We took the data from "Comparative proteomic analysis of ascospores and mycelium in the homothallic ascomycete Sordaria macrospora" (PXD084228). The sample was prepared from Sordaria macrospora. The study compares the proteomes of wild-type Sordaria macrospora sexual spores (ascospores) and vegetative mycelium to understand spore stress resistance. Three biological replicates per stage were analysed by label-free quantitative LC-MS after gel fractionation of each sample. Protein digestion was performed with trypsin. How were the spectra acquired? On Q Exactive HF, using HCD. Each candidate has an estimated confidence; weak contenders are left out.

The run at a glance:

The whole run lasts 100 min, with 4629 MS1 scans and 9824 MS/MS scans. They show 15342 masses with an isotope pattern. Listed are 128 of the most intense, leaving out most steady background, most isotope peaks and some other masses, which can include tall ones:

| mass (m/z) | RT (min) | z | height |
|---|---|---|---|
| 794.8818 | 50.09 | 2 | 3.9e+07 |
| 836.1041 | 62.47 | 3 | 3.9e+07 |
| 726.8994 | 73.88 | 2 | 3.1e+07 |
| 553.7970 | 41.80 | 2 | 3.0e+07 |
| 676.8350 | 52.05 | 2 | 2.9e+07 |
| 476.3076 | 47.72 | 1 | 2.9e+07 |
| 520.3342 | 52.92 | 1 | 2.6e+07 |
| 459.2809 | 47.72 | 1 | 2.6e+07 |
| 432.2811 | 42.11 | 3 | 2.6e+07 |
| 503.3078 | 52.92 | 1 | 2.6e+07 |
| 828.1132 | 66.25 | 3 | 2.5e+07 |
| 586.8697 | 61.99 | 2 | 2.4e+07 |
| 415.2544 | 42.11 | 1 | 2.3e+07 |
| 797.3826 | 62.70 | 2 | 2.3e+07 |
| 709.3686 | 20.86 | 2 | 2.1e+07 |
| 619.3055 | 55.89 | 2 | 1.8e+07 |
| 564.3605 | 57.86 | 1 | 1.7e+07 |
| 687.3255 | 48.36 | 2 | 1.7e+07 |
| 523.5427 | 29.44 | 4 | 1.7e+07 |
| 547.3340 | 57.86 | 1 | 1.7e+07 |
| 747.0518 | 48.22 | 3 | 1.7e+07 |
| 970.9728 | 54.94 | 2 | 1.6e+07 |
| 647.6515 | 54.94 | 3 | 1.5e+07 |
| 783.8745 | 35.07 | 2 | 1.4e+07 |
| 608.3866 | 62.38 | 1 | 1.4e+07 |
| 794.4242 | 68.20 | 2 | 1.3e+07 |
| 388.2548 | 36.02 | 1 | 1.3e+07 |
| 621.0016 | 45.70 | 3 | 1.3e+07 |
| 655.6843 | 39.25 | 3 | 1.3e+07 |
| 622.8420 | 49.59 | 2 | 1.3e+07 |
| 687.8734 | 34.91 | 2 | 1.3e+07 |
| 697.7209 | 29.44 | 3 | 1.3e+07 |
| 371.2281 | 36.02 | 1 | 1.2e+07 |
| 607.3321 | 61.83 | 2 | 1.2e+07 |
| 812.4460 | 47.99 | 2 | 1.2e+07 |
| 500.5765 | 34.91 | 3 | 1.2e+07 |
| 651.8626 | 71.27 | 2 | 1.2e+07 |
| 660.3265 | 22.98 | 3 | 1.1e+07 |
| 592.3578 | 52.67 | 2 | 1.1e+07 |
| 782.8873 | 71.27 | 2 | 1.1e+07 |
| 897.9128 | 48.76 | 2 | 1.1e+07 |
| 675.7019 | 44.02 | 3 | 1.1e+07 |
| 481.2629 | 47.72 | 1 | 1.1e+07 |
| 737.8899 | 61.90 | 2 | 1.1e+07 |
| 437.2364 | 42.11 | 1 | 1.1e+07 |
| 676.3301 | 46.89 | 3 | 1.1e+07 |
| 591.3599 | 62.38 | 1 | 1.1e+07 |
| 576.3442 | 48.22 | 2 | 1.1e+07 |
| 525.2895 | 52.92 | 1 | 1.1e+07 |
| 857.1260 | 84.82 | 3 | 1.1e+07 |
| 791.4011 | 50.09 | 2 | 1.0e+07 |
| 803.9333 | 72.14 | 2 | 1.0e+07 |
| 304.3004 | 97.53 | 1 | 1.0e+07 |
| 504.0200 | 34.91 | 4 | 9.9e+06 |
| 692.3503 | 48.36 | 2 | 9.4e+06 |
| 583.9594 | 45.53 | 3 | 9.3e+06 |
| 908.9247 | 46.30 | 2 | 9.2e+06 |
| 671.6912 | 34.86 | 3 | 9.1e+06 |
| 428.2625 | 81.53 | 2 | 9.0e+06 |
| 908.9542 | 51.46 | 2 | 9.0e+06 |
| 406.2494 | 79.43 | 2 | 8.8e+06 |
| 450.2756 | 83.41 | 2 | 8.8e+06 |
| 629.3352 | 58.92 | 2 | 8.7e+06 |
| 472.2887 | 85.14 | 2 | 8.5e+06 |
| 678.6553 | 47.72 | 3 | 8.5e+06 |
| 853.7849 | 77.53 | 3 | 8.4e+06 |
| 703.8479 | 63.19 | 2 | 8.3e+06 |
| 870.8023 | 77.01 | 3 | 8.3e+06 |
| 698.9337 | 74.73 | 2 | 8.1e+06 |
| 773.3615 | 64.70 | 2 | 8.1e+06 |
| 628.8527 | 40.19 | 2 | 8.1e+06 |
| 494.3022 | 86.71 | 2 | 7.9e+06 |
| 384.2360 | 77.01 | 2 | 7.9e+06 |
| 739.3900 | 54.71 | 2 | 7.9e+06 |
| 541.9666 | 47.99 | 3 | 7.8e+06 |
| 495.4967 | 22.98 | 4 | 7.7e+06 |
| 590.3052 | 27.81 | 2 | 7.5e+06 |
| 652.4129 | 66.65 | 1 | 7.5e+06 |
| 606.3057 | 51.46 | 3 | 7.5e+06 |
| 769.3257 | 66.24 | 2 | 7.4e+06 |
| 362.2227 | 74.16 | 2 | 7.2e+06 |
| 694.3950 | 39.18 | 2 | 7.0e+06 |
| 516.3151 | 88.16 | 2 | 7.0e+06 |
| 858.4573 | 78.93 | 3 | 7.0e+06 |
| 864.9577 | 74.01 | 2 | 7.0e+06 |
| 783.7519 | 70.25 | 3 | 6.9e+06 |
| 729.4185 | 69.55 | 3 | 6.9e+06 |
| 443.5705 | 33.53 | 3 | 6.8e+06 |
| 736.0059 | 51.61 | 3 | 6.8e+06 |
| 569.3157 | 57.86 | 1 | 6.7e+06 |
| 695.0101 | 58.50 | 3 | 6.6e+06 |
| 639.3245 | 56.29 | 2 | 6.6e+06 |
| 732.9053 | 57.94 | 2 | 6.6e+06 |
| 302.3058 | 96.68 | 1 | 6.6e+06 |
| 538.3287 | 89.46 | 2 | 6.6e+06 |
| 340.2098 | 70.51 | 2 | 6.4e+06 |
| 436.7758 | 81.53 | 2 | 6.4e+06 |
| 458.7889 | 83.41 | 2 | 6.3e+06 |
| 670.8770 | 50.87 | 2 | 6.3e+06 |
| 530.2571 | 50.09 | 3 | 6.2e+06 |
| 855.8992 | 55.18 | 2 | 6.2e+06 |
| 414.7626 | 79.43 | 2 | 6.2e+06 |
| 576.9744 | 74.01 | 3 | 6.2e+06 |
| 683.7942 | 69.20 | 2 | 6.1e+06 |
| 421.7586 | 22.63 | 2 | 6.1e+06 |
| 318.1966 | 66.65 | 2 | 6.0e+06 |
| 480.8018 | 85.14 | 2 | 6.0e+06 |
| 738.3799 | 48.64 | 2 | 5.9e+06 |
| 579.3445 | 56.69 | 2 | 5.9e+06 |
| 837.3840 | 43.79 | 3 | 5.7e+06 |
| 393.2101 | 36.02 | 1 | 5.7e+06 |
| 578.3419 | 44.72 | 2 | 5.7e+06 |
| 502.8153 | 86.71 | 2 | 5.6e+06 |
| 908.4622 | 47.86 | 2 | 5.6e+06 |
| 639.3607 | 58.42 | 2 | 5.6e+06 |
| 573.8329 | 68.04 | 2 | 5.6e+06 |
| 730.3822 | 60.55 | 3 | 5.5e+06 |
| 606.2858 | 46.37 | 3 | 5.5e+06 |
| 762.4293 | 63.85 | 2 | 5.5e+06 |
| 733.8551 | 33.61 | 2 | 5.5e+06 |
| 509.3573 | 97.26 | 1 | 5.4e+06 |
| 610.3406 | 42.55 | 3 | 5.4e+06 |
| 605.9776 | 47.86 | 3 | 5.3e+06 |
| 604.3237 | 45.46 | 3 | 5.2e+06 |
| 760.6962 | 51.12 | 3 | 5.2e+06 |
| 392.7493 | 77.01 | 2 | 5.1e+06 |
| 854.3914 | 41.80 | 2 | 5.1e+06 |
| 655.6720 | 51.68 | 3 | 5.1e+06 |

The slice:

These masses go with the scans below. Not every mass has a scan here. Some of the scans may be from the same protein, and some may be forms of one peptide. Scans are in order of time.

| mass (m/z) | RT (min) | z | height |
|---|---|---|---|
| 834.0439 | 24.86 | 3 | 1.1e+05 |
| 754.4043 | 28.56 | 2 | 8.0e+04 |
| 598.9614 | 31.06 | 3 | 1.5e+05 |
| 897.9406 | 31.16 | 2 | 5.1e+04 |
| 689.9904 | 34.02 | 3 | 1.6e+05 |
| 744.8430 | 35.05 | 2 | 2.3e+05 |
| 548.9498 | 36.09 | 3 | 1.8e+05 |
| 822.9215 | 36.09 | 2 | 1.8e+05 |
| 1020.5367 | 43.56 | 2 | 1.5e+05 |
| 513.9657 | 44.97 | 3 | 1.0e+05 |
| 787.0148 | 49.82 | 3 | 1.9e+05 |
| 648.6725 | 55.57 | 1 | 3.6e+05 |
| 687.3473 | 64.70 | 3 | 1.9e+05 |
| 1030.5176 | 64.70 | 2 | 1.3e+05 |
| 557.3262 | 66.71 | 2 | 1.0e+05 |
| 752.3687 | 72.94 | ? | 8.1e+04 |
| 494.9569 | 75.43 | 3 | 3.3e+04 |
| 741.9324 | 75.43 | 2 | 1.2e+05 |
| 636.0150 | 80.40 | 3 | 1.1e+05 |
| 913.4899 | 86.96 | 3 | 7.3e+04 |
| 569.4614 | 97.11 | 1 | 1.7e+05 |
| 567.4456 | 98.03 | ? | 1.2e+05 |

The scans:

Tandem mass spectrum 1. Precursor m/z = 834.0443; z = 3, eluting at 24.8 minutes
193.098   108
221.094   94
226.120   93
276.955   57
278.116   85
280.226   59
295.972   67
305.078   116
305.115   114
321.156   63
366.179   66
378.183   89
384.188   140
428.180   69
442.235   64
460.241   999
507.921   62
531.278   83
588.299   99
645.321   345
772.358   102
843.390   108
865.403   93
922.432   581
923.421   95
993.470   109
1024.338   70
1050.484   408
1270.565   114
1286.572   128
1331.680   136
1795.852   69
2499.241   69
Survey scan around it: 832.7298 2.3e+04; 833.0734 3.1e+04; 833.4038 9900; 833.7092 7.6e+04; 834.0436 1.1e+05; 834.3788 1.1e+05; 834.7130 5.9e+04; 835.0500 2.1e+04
Candidates, best first:
1) APSQPQYASGGGGAGYGAGGYGGAPSEK at M+1 - good
From: Vesicular-fusion protein SEC18 (SMACR_08261, A0A8S8ZSB8)
Identified fragments: internal GY-CO (193.098), internal GY (221.094), internal QP (226.120), internal GYG (278.116), b4-H2O (366.179), b4 (384.188), y4-H2O (442.235), y4 (460.241), y5 (531.278), y6 (588.299), y7 (645.321), b7 (772.358), b8 (843.390), y9 (865.403), y10 (922.432), y11 (993.470), y12 (1050.484), y14 (1270.565), b15 (1286.572)

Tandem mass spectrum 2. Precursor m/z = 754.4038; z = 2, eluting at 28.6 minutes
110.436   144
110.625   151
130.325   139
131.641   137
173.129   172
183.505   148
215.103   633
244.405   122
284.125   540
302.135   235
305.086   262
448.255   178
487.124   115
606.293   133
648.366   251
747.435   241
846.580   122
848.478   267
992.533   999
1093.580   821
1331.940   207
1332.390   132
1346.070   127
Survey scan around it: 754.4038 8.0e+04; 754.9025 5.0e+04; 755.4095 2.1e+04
Candidates, best first:
1) VDSLTGSTVTVTTAR - firm
From: DUF6314 domain-containing protein (SMACR_01467, A0A8S8ZS00)
Identified fragments: b2 (215.103), b3-H2O (284.125), b3 (302.135), y4 (448.255), y6 (648.366), y7 (747.435), y8 (848.478), y10 (992.533), y11 (1093.580)

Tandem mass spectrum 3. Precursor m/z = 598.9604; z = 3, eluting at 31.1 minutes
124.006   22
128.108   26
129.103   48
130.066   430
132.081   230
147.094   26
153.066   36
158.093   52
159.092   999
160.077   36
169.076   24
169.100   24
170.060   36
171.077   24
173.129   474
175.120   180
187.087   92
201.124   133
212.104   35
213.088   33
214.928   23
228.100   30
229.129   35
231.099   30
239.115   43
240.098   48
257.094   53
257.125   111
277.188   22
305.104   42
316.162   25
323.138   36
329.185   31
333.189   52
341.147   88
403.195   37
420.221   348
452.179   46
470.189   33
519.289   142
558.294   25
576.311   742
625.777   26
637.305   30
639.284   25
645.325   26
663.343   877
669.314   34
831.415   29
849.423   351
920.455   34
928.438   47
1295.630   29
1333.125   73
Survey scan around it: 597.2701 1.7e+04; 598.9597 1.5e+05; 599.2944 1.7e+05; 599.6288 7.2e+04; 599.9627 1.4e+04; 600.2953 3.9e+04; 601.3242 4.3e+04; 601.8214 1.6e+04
Candidates, best first:
1) SIQQTESTAWSGVSSAR - firm
From: DUF6314 domain-containing protein (SMACR_01467, A0A8S8ZS00)
Identified fragments: y1-NH3 (158.093), immonium W (159.092), a2 (173.129), y1 (175.120), b2 (201.124), internal TE-H2O (213.088), y2-NH3 (229.129), internal TE (231.099), internal QQ (257.125), y3-NH3 (316.162), b3 (329.185), y3 (333.189), y4-NH3 (403.195), y4 (420.221), y5 (519.289), b5 (558.294), y6 (576.311), y7 (663.343), y8-H2O (831.415), y8 (849.423), y9 (920.455), b9-H2O (928.438)

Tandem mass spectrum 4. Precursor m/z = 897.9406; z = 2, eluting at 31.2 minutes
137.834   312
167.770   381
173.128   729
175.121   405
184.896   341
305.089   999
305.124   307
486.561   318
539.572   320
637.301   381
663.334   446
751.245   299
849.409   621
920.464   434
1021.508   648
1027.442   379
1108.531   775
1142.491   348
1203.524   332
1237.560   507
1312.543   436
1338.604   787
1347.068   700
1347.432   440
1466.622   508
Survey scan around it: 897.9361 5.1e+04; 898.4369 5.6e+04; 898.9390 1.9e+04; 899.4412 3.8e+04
Same neutral mass as scan 3, in a different charge state and at about the same time. Shared peaks include scan 3's y1, y7, y8 and y9.
Candidates, best first:
1) SIQQTESTAWSGVSSAR - firm
From: DUF6314 domain-containing protein (SMACR_01467, A0A8S8ZS00)
Identified fragments: a2 (173.128), y1 (175.121), y7 (663.334), y8 (849.409), y9 (920.464), y10 (1021.508), y11 (1108.531), y12 (1237.560), y13 (1338.604)

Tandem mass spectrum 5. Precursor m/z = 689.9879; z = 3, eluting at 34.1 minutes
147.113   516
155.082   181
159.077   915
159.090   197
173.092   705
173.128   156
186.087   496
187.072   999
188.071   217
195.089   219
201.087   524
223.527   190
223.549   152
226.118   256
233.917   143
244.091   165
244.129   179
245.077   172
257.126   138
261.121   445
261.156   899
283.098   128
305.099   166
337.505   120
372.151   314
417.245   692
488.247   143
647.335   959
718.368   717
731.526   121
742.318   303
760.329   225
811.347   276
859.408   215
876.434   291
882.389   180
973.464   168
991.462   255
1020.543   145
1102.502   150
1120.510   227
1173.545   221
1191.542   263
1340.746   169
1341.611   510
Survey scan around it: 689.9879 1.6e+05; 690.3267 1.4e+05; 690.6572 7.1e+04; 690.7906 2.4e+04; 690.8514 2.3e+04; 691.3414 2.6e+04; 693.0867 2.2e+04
Candidates, best first:
1) DAGQFGTTVAEDGTATEGVNK - firm
From: PRP1 splicing factor N-terminal domain-containing protein (SMACR_06522, A0A8S8ZC49)
Identified fragments: y1 (147.113), internal TA-H2O (155.082), a2 (159.077), internal TA (173.092), internal GQ (186.087), b2 (187.072), internal AE (201.087), b3 (244.091), y2-NH3 (244.129), internal ED (245.077), internal AGQ (257.126), y2 (261.156), b4 (372.151), y4 (417.245), y6 (647.335), y7 (718.368), b8-H2O (760.329), b9-H2O (859.408), y9 (876.434), y10-H2O (973.464), y10 (991.462), y11-H2O (1102.502), y11 (1120.510), y12-H2O (1173.545), y12 (1191.542)

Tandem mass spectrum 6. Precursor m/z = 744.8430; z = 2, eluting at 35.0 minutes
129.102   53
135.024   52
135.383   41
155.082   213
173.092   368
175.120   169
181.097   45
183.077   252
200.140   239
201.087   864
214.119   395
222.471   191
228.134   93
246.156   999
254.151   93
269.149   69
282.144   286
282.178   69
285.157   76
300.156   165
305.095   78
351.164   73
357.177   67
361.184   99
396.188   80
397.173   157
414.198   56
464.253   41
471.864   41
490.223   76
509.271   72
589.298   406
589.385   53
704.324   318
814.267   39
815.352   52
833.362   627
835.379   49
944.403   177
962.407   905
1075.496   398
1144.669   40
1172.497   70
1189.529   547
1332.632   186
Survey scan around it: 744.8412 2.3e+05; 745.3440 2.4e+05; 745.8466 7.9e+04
Candidates, best first:
1) EAVNLEEDVEDAR - firm
From: PRP1 splicing factor N-terminal domain-containing protein (SMACR_06522, A0A8S8ZC49)
Identified fragments: a2 (173.092), y1 (175.120), b2-H2O (183.077), internal NL-CO (200.140), b2 (201.087), internal VN (214.119), internal NL (228.134), y2 (246.156), b3-H2O (282.144), internal AVN (285.157), b3 (300.156), internal NLE (357.177), y3 (361.184), b4-H2O (396.188), b4-NH3 (397.173), b4 (414.198), y4 (490.223), b5-H2O (509.271), y5 (589.298), y6 (704.324), y7-H2O (815.352), y7 (833.362), y8-H2O (944.403), y8 (962.407), y9 (1075.496), y10-NH3 (1172.497), y10 (1189.529)

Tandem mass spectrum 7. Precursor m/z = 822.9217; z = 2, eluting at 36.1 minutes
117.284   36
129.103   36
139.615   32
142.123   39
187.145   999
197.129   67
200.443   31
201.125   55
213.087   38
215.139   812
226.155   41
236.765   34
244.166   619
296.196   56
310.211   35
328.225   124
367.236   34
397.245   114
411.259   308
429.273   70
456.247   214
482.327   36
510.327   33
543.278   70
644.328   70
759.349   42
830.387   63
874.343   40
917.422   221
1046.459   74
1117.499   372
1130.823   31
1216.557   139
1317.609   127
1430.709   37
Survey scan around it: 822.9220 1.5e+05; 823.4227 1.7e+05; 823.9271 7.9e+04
Candidates, best first:
1) TILTVAESADTSPDPK - firm
From: Vesicular-fusion protein SEC18 (SMACR_08261, A0A8S8ZSB8)
Identified fragments: y1-H2O (129.103), a2 (187.145), b2-H2O (197.129), internal TV (201.125), internal PD (213.087), b2 (215.139), y2-H2O (226.155), y2 (244.166), b3-H2O (310.211), b3 (328.225), b4-H2O (411.259), b4 (429.273), y4 (456.247), b5-H2O (510.327), y5 (543.278), y6 (644.328), y7 (759.349), y8 (830.387), y9 (917.422), y10 (1046.459), y11 (1117.499), y12 (1216.557), y13 (1317.609), y14 (1430.709)

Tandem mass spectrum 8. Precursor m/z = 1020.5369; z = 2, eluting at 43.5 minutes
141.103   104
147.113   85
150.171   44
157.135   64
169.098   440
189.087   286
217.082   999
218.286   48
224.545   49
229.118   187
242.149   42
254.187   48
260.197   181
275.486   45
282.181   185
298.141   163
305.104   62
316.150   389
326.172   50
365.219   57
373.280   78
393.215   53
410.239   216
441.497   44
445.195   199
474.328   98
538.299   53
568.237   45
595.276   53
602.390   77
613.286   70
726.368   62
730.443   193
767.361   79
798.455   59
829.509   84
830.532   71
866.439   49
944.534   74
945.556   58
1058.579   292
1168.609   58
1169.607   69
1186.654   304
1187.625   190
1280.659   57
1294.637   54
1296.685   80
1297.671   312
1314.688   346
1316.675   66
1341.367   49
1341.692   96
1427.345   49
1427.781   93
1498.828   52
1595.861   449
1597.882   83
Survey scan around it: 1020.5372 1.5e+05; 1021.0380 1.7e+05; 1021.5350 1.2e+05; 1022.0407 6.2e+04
Candidates, best first:
1) SEVEPAIQQNDVQQTLLK - firm
From: DUF2433 domain-containing protein (SMACR_00681, A0A8S8ZWR2)
Identified fragments: internal PA-CO (141.103), y1 (147.113), internal PA (169.098), a2 (189.087), b2 (217.082), internal EV (229.118), internal IQ (242.149), y2 (260.197), internal PAI (282.181), b3-H2O (298.141), b3 (316.150), internal VEP (326.172), y3 (373.280), internal PAIQ (410.239), b4 (445.195), y4 (474.328), internal PAIQQ (538.299), b6-H2O (595.276), y5 (602.390), b6 (613.286), b7 (726.368), y6 (730.443), y14^2+ (798.455), y7 (829.509), y8 (944.534), y9 (1058.579), y10-H2O (1168.609), y10-NH3 (1169.607), y10 (1186.654), y11-H2O (1296.685), y11-NH3 (1297.671), y11 (1314.688), y12 (1427.781), y13 (1498.828), y14 (1595.861)

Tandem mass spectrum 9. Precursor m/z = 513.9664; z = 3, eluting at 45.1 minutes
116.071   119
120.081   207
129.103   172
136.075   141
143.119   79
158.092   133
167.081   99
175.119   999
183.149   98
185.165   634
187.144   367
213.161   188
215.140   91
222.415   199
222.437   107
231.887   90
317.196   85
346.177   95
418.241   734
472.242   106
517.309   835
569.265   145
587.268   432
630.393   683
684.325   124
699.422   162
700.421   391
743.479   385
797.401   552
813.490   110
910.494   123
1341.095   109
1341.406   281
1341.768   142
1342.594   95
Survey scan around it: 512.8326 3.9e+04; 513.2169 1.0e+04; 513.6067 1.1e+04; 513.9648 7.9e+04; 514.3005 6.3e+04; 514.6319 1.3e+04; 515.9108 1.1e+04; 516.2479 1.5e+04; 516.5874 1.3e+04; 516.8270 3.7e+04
Candidates, best first:
1) KVEDDPILLVTAAR - firm
From: PRP1 splicing factor N-terminal domain-containing protein (SMACR_06522, A0A8S8ZC49)
Identified fragments: y1-NH3 (158.092), y1 (175.119), internal LV-CO (185.165), internal LV (213.161), y3 (317.196), y4 (418.241), b4 (472.242), y5 (517.309), b5-H2O (569.265), b5 (587.268), y6 (630.393), b6 (684.325), y7 (743.479), b7 (797.401), b8 (910.494)

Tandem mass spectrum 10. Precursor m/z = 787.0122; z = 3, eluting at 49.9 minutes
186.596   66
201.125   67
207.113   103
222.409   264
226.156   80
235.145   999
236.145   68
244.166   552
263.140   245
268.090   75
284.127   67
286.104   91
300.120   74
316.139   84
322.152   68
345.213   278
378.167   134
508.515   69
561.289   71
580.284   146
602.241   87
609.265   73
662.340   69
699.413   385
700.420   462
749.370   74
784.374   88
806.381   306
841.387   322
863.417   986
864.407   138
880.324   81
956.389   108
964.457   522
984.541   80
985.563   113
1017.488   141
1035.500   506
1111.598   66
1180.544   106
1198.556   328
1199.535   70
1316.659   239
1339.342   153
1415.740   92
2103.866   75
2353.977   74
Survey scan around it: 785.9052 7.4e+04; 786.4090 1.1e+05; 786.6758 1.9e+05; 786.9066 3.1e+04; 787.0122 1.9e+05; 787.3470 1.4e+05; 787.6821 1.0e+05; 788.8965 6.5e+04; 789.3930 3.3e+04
Candidates, best first:
1) YVDSTFC[Carbamidomethyl]TWYATGGSTSETPK at M+1 - firm
From: Trehalase (SMACR_00220, A0A8S9A3Y8)
Identified fragments: y2-H2O (226.156), a2 (235.145), y2 (244.166), b2 (263.140), y3 (345.213), b3 (378.167), y5 (561.289), y6 (662.340), y7 (749.370), y8 (806.381), y9 (863.417), b8-H2O (956.389), y10 (964.457), y11-H2O (1017.488), y11 (1035.500), y12-H2O (1180.544), y12 (1198.556)

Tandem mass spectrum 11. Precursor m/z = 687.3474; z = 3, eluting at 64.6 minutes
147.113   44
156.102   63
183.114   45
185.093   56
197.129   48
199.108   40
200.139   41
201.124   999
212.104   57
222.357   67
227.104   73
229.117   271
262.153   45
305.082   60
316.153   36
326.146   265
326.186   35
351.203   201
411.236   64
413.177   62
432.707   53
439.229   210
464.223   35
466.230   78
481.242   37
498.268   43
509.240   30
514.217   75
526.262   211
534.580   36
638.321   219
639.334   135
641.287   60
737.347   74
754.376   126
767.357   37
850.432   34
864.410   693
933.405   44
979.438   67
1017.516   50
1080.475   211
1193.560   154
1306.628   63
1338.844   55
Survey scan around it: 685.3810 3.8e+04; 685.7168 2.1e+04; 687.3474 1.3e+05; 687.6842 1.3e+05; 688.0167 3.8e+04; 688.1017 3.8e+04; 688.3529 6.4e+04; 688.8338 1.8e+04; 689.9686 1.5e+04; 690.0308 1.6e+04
Candidates, best first:
1) DISPNNIIITDPETADGFK - firm
From: EKC/KEOPS complex subunit BUD32 (SMACR_07583, A0A8S8ZHZ3)
Identified fragments: y1 (147.113), internal SP (185.093), internal PE-CO (199.108), a2 (201.124), internal PN (212.104), internal PE (227.104), b2 (229.117), b3 (316.153), internal PNN (326.146), y3 (351.203), internal SPNN (413.177), y8^2+ (432.707), internal PNNI (439.229), y4 (466.230), b5-H2O (509.240), internal PETAD (514.217), y6 (638.321), b6 (641.287), b7-NH3 (737.347), b7 (754.376), y7 (767.357), b8-NH3 (850.432), y8 (864.410), y9 (979.438), y10 (1080.475), y11 (1193.560), y12 (1306.628)

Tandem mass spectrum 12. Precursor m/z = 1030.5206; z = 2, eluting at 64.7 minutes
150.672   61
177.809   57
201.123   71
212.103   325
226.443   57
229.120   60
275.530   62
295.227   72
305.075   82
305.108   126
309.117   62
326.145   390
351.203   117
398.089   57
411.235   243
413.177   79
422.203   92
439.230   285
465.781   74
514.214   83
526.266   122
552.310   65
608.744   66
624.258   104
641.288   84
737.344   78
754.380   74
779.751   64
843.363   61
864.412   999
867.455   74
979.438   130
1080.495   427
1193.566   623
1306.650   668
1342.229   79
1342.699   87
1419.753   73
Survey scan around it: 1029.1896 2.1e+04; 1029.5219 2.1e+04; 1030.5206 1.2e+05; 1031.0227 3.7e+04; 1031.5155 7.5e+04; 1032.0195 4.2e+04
Same neutral mass as scan 11, in a different charge state and at about the same time. Shared peaks include that scan's b6, b7, y3, y8, y9, y10, y11 and y12.
Candidates, best first:
1) DISPNNIIITDPETADGFK - good
From: EKC/KEOPS complex subunit BUD32 (SMACR_07583, A0A8S8ZHZ3)
Identified fragments: a2 (201.123), internal PN (212.103), b2 (229.120), internal PNN (326.145), y3 (351.203), internal SPNN (413.177), internal PNNI (439.230), internal PETAD (514.214), b6-NH3 (624.258), b6 (641.288), b7-NH3 (737.344), b7 (754.380), y8 (864.412), b8 (867.455), y9 (979.438), y10 (1080.495), y11 (1193.566), y12 (1306.650), y13 (1419.753)

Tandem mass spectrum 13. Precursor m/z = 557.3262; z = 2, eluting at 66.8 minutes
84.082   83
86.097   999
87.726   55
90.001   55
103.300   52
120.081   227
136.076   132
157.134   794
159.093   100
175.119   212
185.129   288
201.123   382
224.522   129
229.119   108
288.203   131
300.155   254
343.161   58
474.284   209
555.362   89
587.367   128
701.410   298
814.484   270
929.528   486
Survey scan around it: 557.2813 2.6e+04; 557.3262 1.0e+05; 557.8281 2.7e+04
Candidates, best first:
1) ALDLNIWLR - firm
From: FAD/NAD(P)-binding domain-containing protein (SMACR_05687, A0A8S8ZW16)
Identified fragments: immonium L/I (86.097), a2 (157.134), immonium W (159.093), y1 (175.119), b2 (185.129), internal LD-CO (201.123), internal LD (229.119), y2 (288.203), b3 (300.155), internal DLN (343.161), y3 (474.284), y4 (587.367), y5 (701.410), y7 (929.528)

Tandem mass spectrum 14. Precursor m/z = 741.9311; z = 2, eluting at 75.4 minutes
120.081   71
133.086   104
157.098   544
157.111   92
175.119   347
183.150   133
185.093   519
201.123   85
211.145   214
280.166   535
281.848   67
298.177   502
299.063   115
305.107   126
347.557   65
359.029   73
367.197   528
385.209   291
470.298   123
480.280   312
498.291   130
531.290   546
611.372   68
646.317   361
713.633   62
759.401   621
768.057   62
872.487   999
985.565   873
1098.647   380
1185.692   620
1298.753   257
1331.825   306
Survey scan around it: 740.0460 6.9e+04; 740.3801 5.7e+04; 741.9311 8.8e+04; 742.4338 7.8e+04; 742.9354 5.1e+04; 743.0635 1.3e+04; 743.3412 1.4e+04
Candidates, best first:
1) SPLSLLIIDNLER - firm
From: Vesicular-fusion protein SEC18 (SMACR_08261, A0A8S8ZSB8)
Identified fragments: a2 (157.098), y1 (175.119), internal PL-CO (183.150), b2 (185.093), internal LS (201.123), internal PL (211.145), b3-H2O (280.166), b3 (298.177), b4-H2O (367.197), b4 (385.209), a5 (470.298), b5-H2O (480.280), b5 (498.291), y4 (531.290), b6 (611.372), y5 (646.317), y6 (759.401), y7 (872.487), y8 (985.565), y9 (1098.647), y10 (1185.692), y11 (1298.753)

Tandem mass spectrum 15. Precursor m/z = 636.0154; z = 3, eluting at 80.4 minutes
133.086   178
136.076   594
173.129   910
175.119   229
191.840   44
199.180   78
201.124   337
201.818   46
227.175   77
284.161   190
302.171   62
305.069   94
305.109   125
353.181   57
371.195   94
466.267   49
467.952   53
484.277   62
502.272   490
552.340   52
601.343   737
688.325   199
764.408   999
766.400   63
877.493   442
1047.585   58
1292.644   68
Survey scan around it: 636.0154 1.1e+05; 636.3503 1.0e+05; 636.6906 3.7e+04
Candidates, best first:
1) SITSILEDGLLYVNNVR - firm
From: Vesicular-fusion protein SEC18 (SMACR_08261, A0A8S8ZSB8)
Identified fragments: immonium Y (136.076), a2 (173.129), y1 (175.119), internal IL-CO (199.180), b2 (201.124), internal IL (227.175), b3-H2O (284.161), b3 (302.171), b4-H2O (371.195), b5-H2O (484.277), y4 (502.272), y5 (601.343), y6 (764.408), y7 (877.493), y9 (1047.585)

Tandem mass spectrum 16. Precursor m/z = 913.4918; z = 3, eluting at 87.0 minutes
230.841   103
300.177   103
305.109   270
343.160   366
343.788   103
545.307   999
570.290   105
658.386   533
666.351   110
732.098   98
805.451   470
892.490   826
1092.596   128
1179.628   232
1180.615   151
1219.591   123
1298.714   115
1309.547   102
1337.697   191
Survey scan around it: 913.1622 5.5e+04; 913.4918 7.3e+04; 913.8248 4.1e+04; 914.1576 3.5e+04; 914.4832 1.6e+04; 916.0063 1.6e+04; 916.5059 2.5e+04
Candidates, best first:
1) INDVAAVVLATGFESASSISFLPSSVR at M+1 - good
From: DUF6314 domain-containing protein (SMACR_01467, A0A8S8ZS00)
Identified fragments: b3 (343.160), y5 (545.307), y6 (658.386), b7-NH3 (666.351), y7 (805.451), y8 (892.490), y10 (1092.596), y11 (1179.628), y13 (1337.697)

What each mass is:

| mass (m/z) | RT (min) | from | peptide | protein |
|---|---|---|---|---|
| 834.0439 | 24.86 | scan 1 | APSQPQYASGGGGAGYGAGGYGGAPSEK at M+1 | Vesicular-fusion protein SEC18 (A0A8S8ZSB8) |
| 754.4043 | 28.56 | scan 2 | VDSLTGSTVTVTTAR | DUF6314 domain-containing protein (A0A8S8ZS00) |
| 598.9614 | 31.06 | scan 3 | SIQQTESTAWSGVSSAR | DUF6314 domain-containing protein (A0A8S8ZS00) |
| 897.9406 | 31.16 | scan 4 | SIQQTESTAWSGVSSAR | DUF6314 domain-containing protein (A0A8S8ZS00) |
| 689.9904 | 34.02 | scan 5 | DAGQFGTTVAEDGTATEGVNK | PRP1 splicing factor N-terminal domain-containing protein (A0A8S8ZC49) |
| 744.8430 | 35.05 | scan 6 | EAVNLEEDVEDAR | PRP1 splicing factor N-terminal domain-containing protein (A0A8S8ZC49) |
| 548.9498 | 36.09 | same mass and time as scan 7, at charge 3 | TILTVAESADTSPDPK | Vesicular-fusion protein SEC18 (A0A8S8ZSB8) |
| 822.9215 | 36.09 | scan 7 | TILTVAESADTSPDPK | Vesicular-fusion protein SEC18 (A0A8S8ZSB8) |
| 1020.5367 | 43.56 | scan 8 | SEVEPAIQQNDVQQTLLK | DUF2433 domain-containing protein (A0A8S8ZWR2) |
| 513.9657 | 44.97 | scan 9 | KVEDDPILLVTAAR | PRP1 splicing factor N-terminal domain-containing protein (A0A8S8ZC49) |
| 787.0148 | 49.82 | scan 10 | YVDSTFC[Carbamidomethyl]TWYATGGSTSETPK at M+1 | Trehalase (A0A8S9A3Y8) |
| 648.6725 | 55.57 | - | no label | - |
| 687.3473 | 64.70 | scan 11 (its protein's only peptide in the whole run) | DISPNNIIITDPETADGFK | EKC/KEOPS complex subunit BUD32 (A0A8S8ZHZ3) (rests on one peptide) |
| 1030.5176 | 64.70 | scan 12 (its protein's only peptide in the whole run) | DISPNNIIITDPETADGFK | EKC/KEOPS complex subunit BUD32 (A0A8S8ZHZ3) (rests on one peptide) |
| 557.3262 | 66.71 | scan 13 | ALDLNIWLR | FAD/NAD(P)-binding domain-containing protein (A0A8S8ZW16) |
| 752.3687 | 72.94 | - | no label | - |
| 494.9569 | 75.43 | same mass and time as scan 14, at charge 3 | SPLSLLIIDNLER | Vesicular-fusion protein SEC18 (A0A8S8ZSB8) |
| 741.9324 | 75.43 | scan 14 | SPLSLLIIDNLER | Vesicular-fusion protein SEC18 (A0A8S8ZSB8) |
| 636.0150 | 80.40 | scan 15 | SITSILEDGLLYVNNVR | Vesicular-fusion protein SEC18 (A0A8S8ZSB8) |
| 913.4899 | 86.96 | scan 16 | INDVAAVVLATGFESASSISFLPSSVR at M+1 | DUF6314 domain-containing protein (A0A8S8ZS00) |
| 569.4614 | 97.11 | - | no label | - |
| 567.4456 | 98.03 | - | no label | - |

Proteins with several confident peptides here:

- Scans 1, 7, 14 and 15: 4 peptides of Vesicular-fusion protein SEC18 (SMACR_08261, A0A8S8ZSB8). These scans cover residues 51-78, 625-641, 708-720 and 828-843 of its 860 residues.
- Scans 2, 3, 4 and 16: 3 peptides of DUF6314 domain-containing protein (SMACR_01467, A0A8S8ZS00). These scans cover residues 289-303, 309-335 and 489-505 of its 690 residues.
- Scans 5, 6 and 9: 3 peptides of PRP1 splicing factor N-terminal domain-containing protein (SMACR_06522, A0A8S8ZC49). These scans cover residues 186-206, 386-398 and 815-828 of its 917 residues.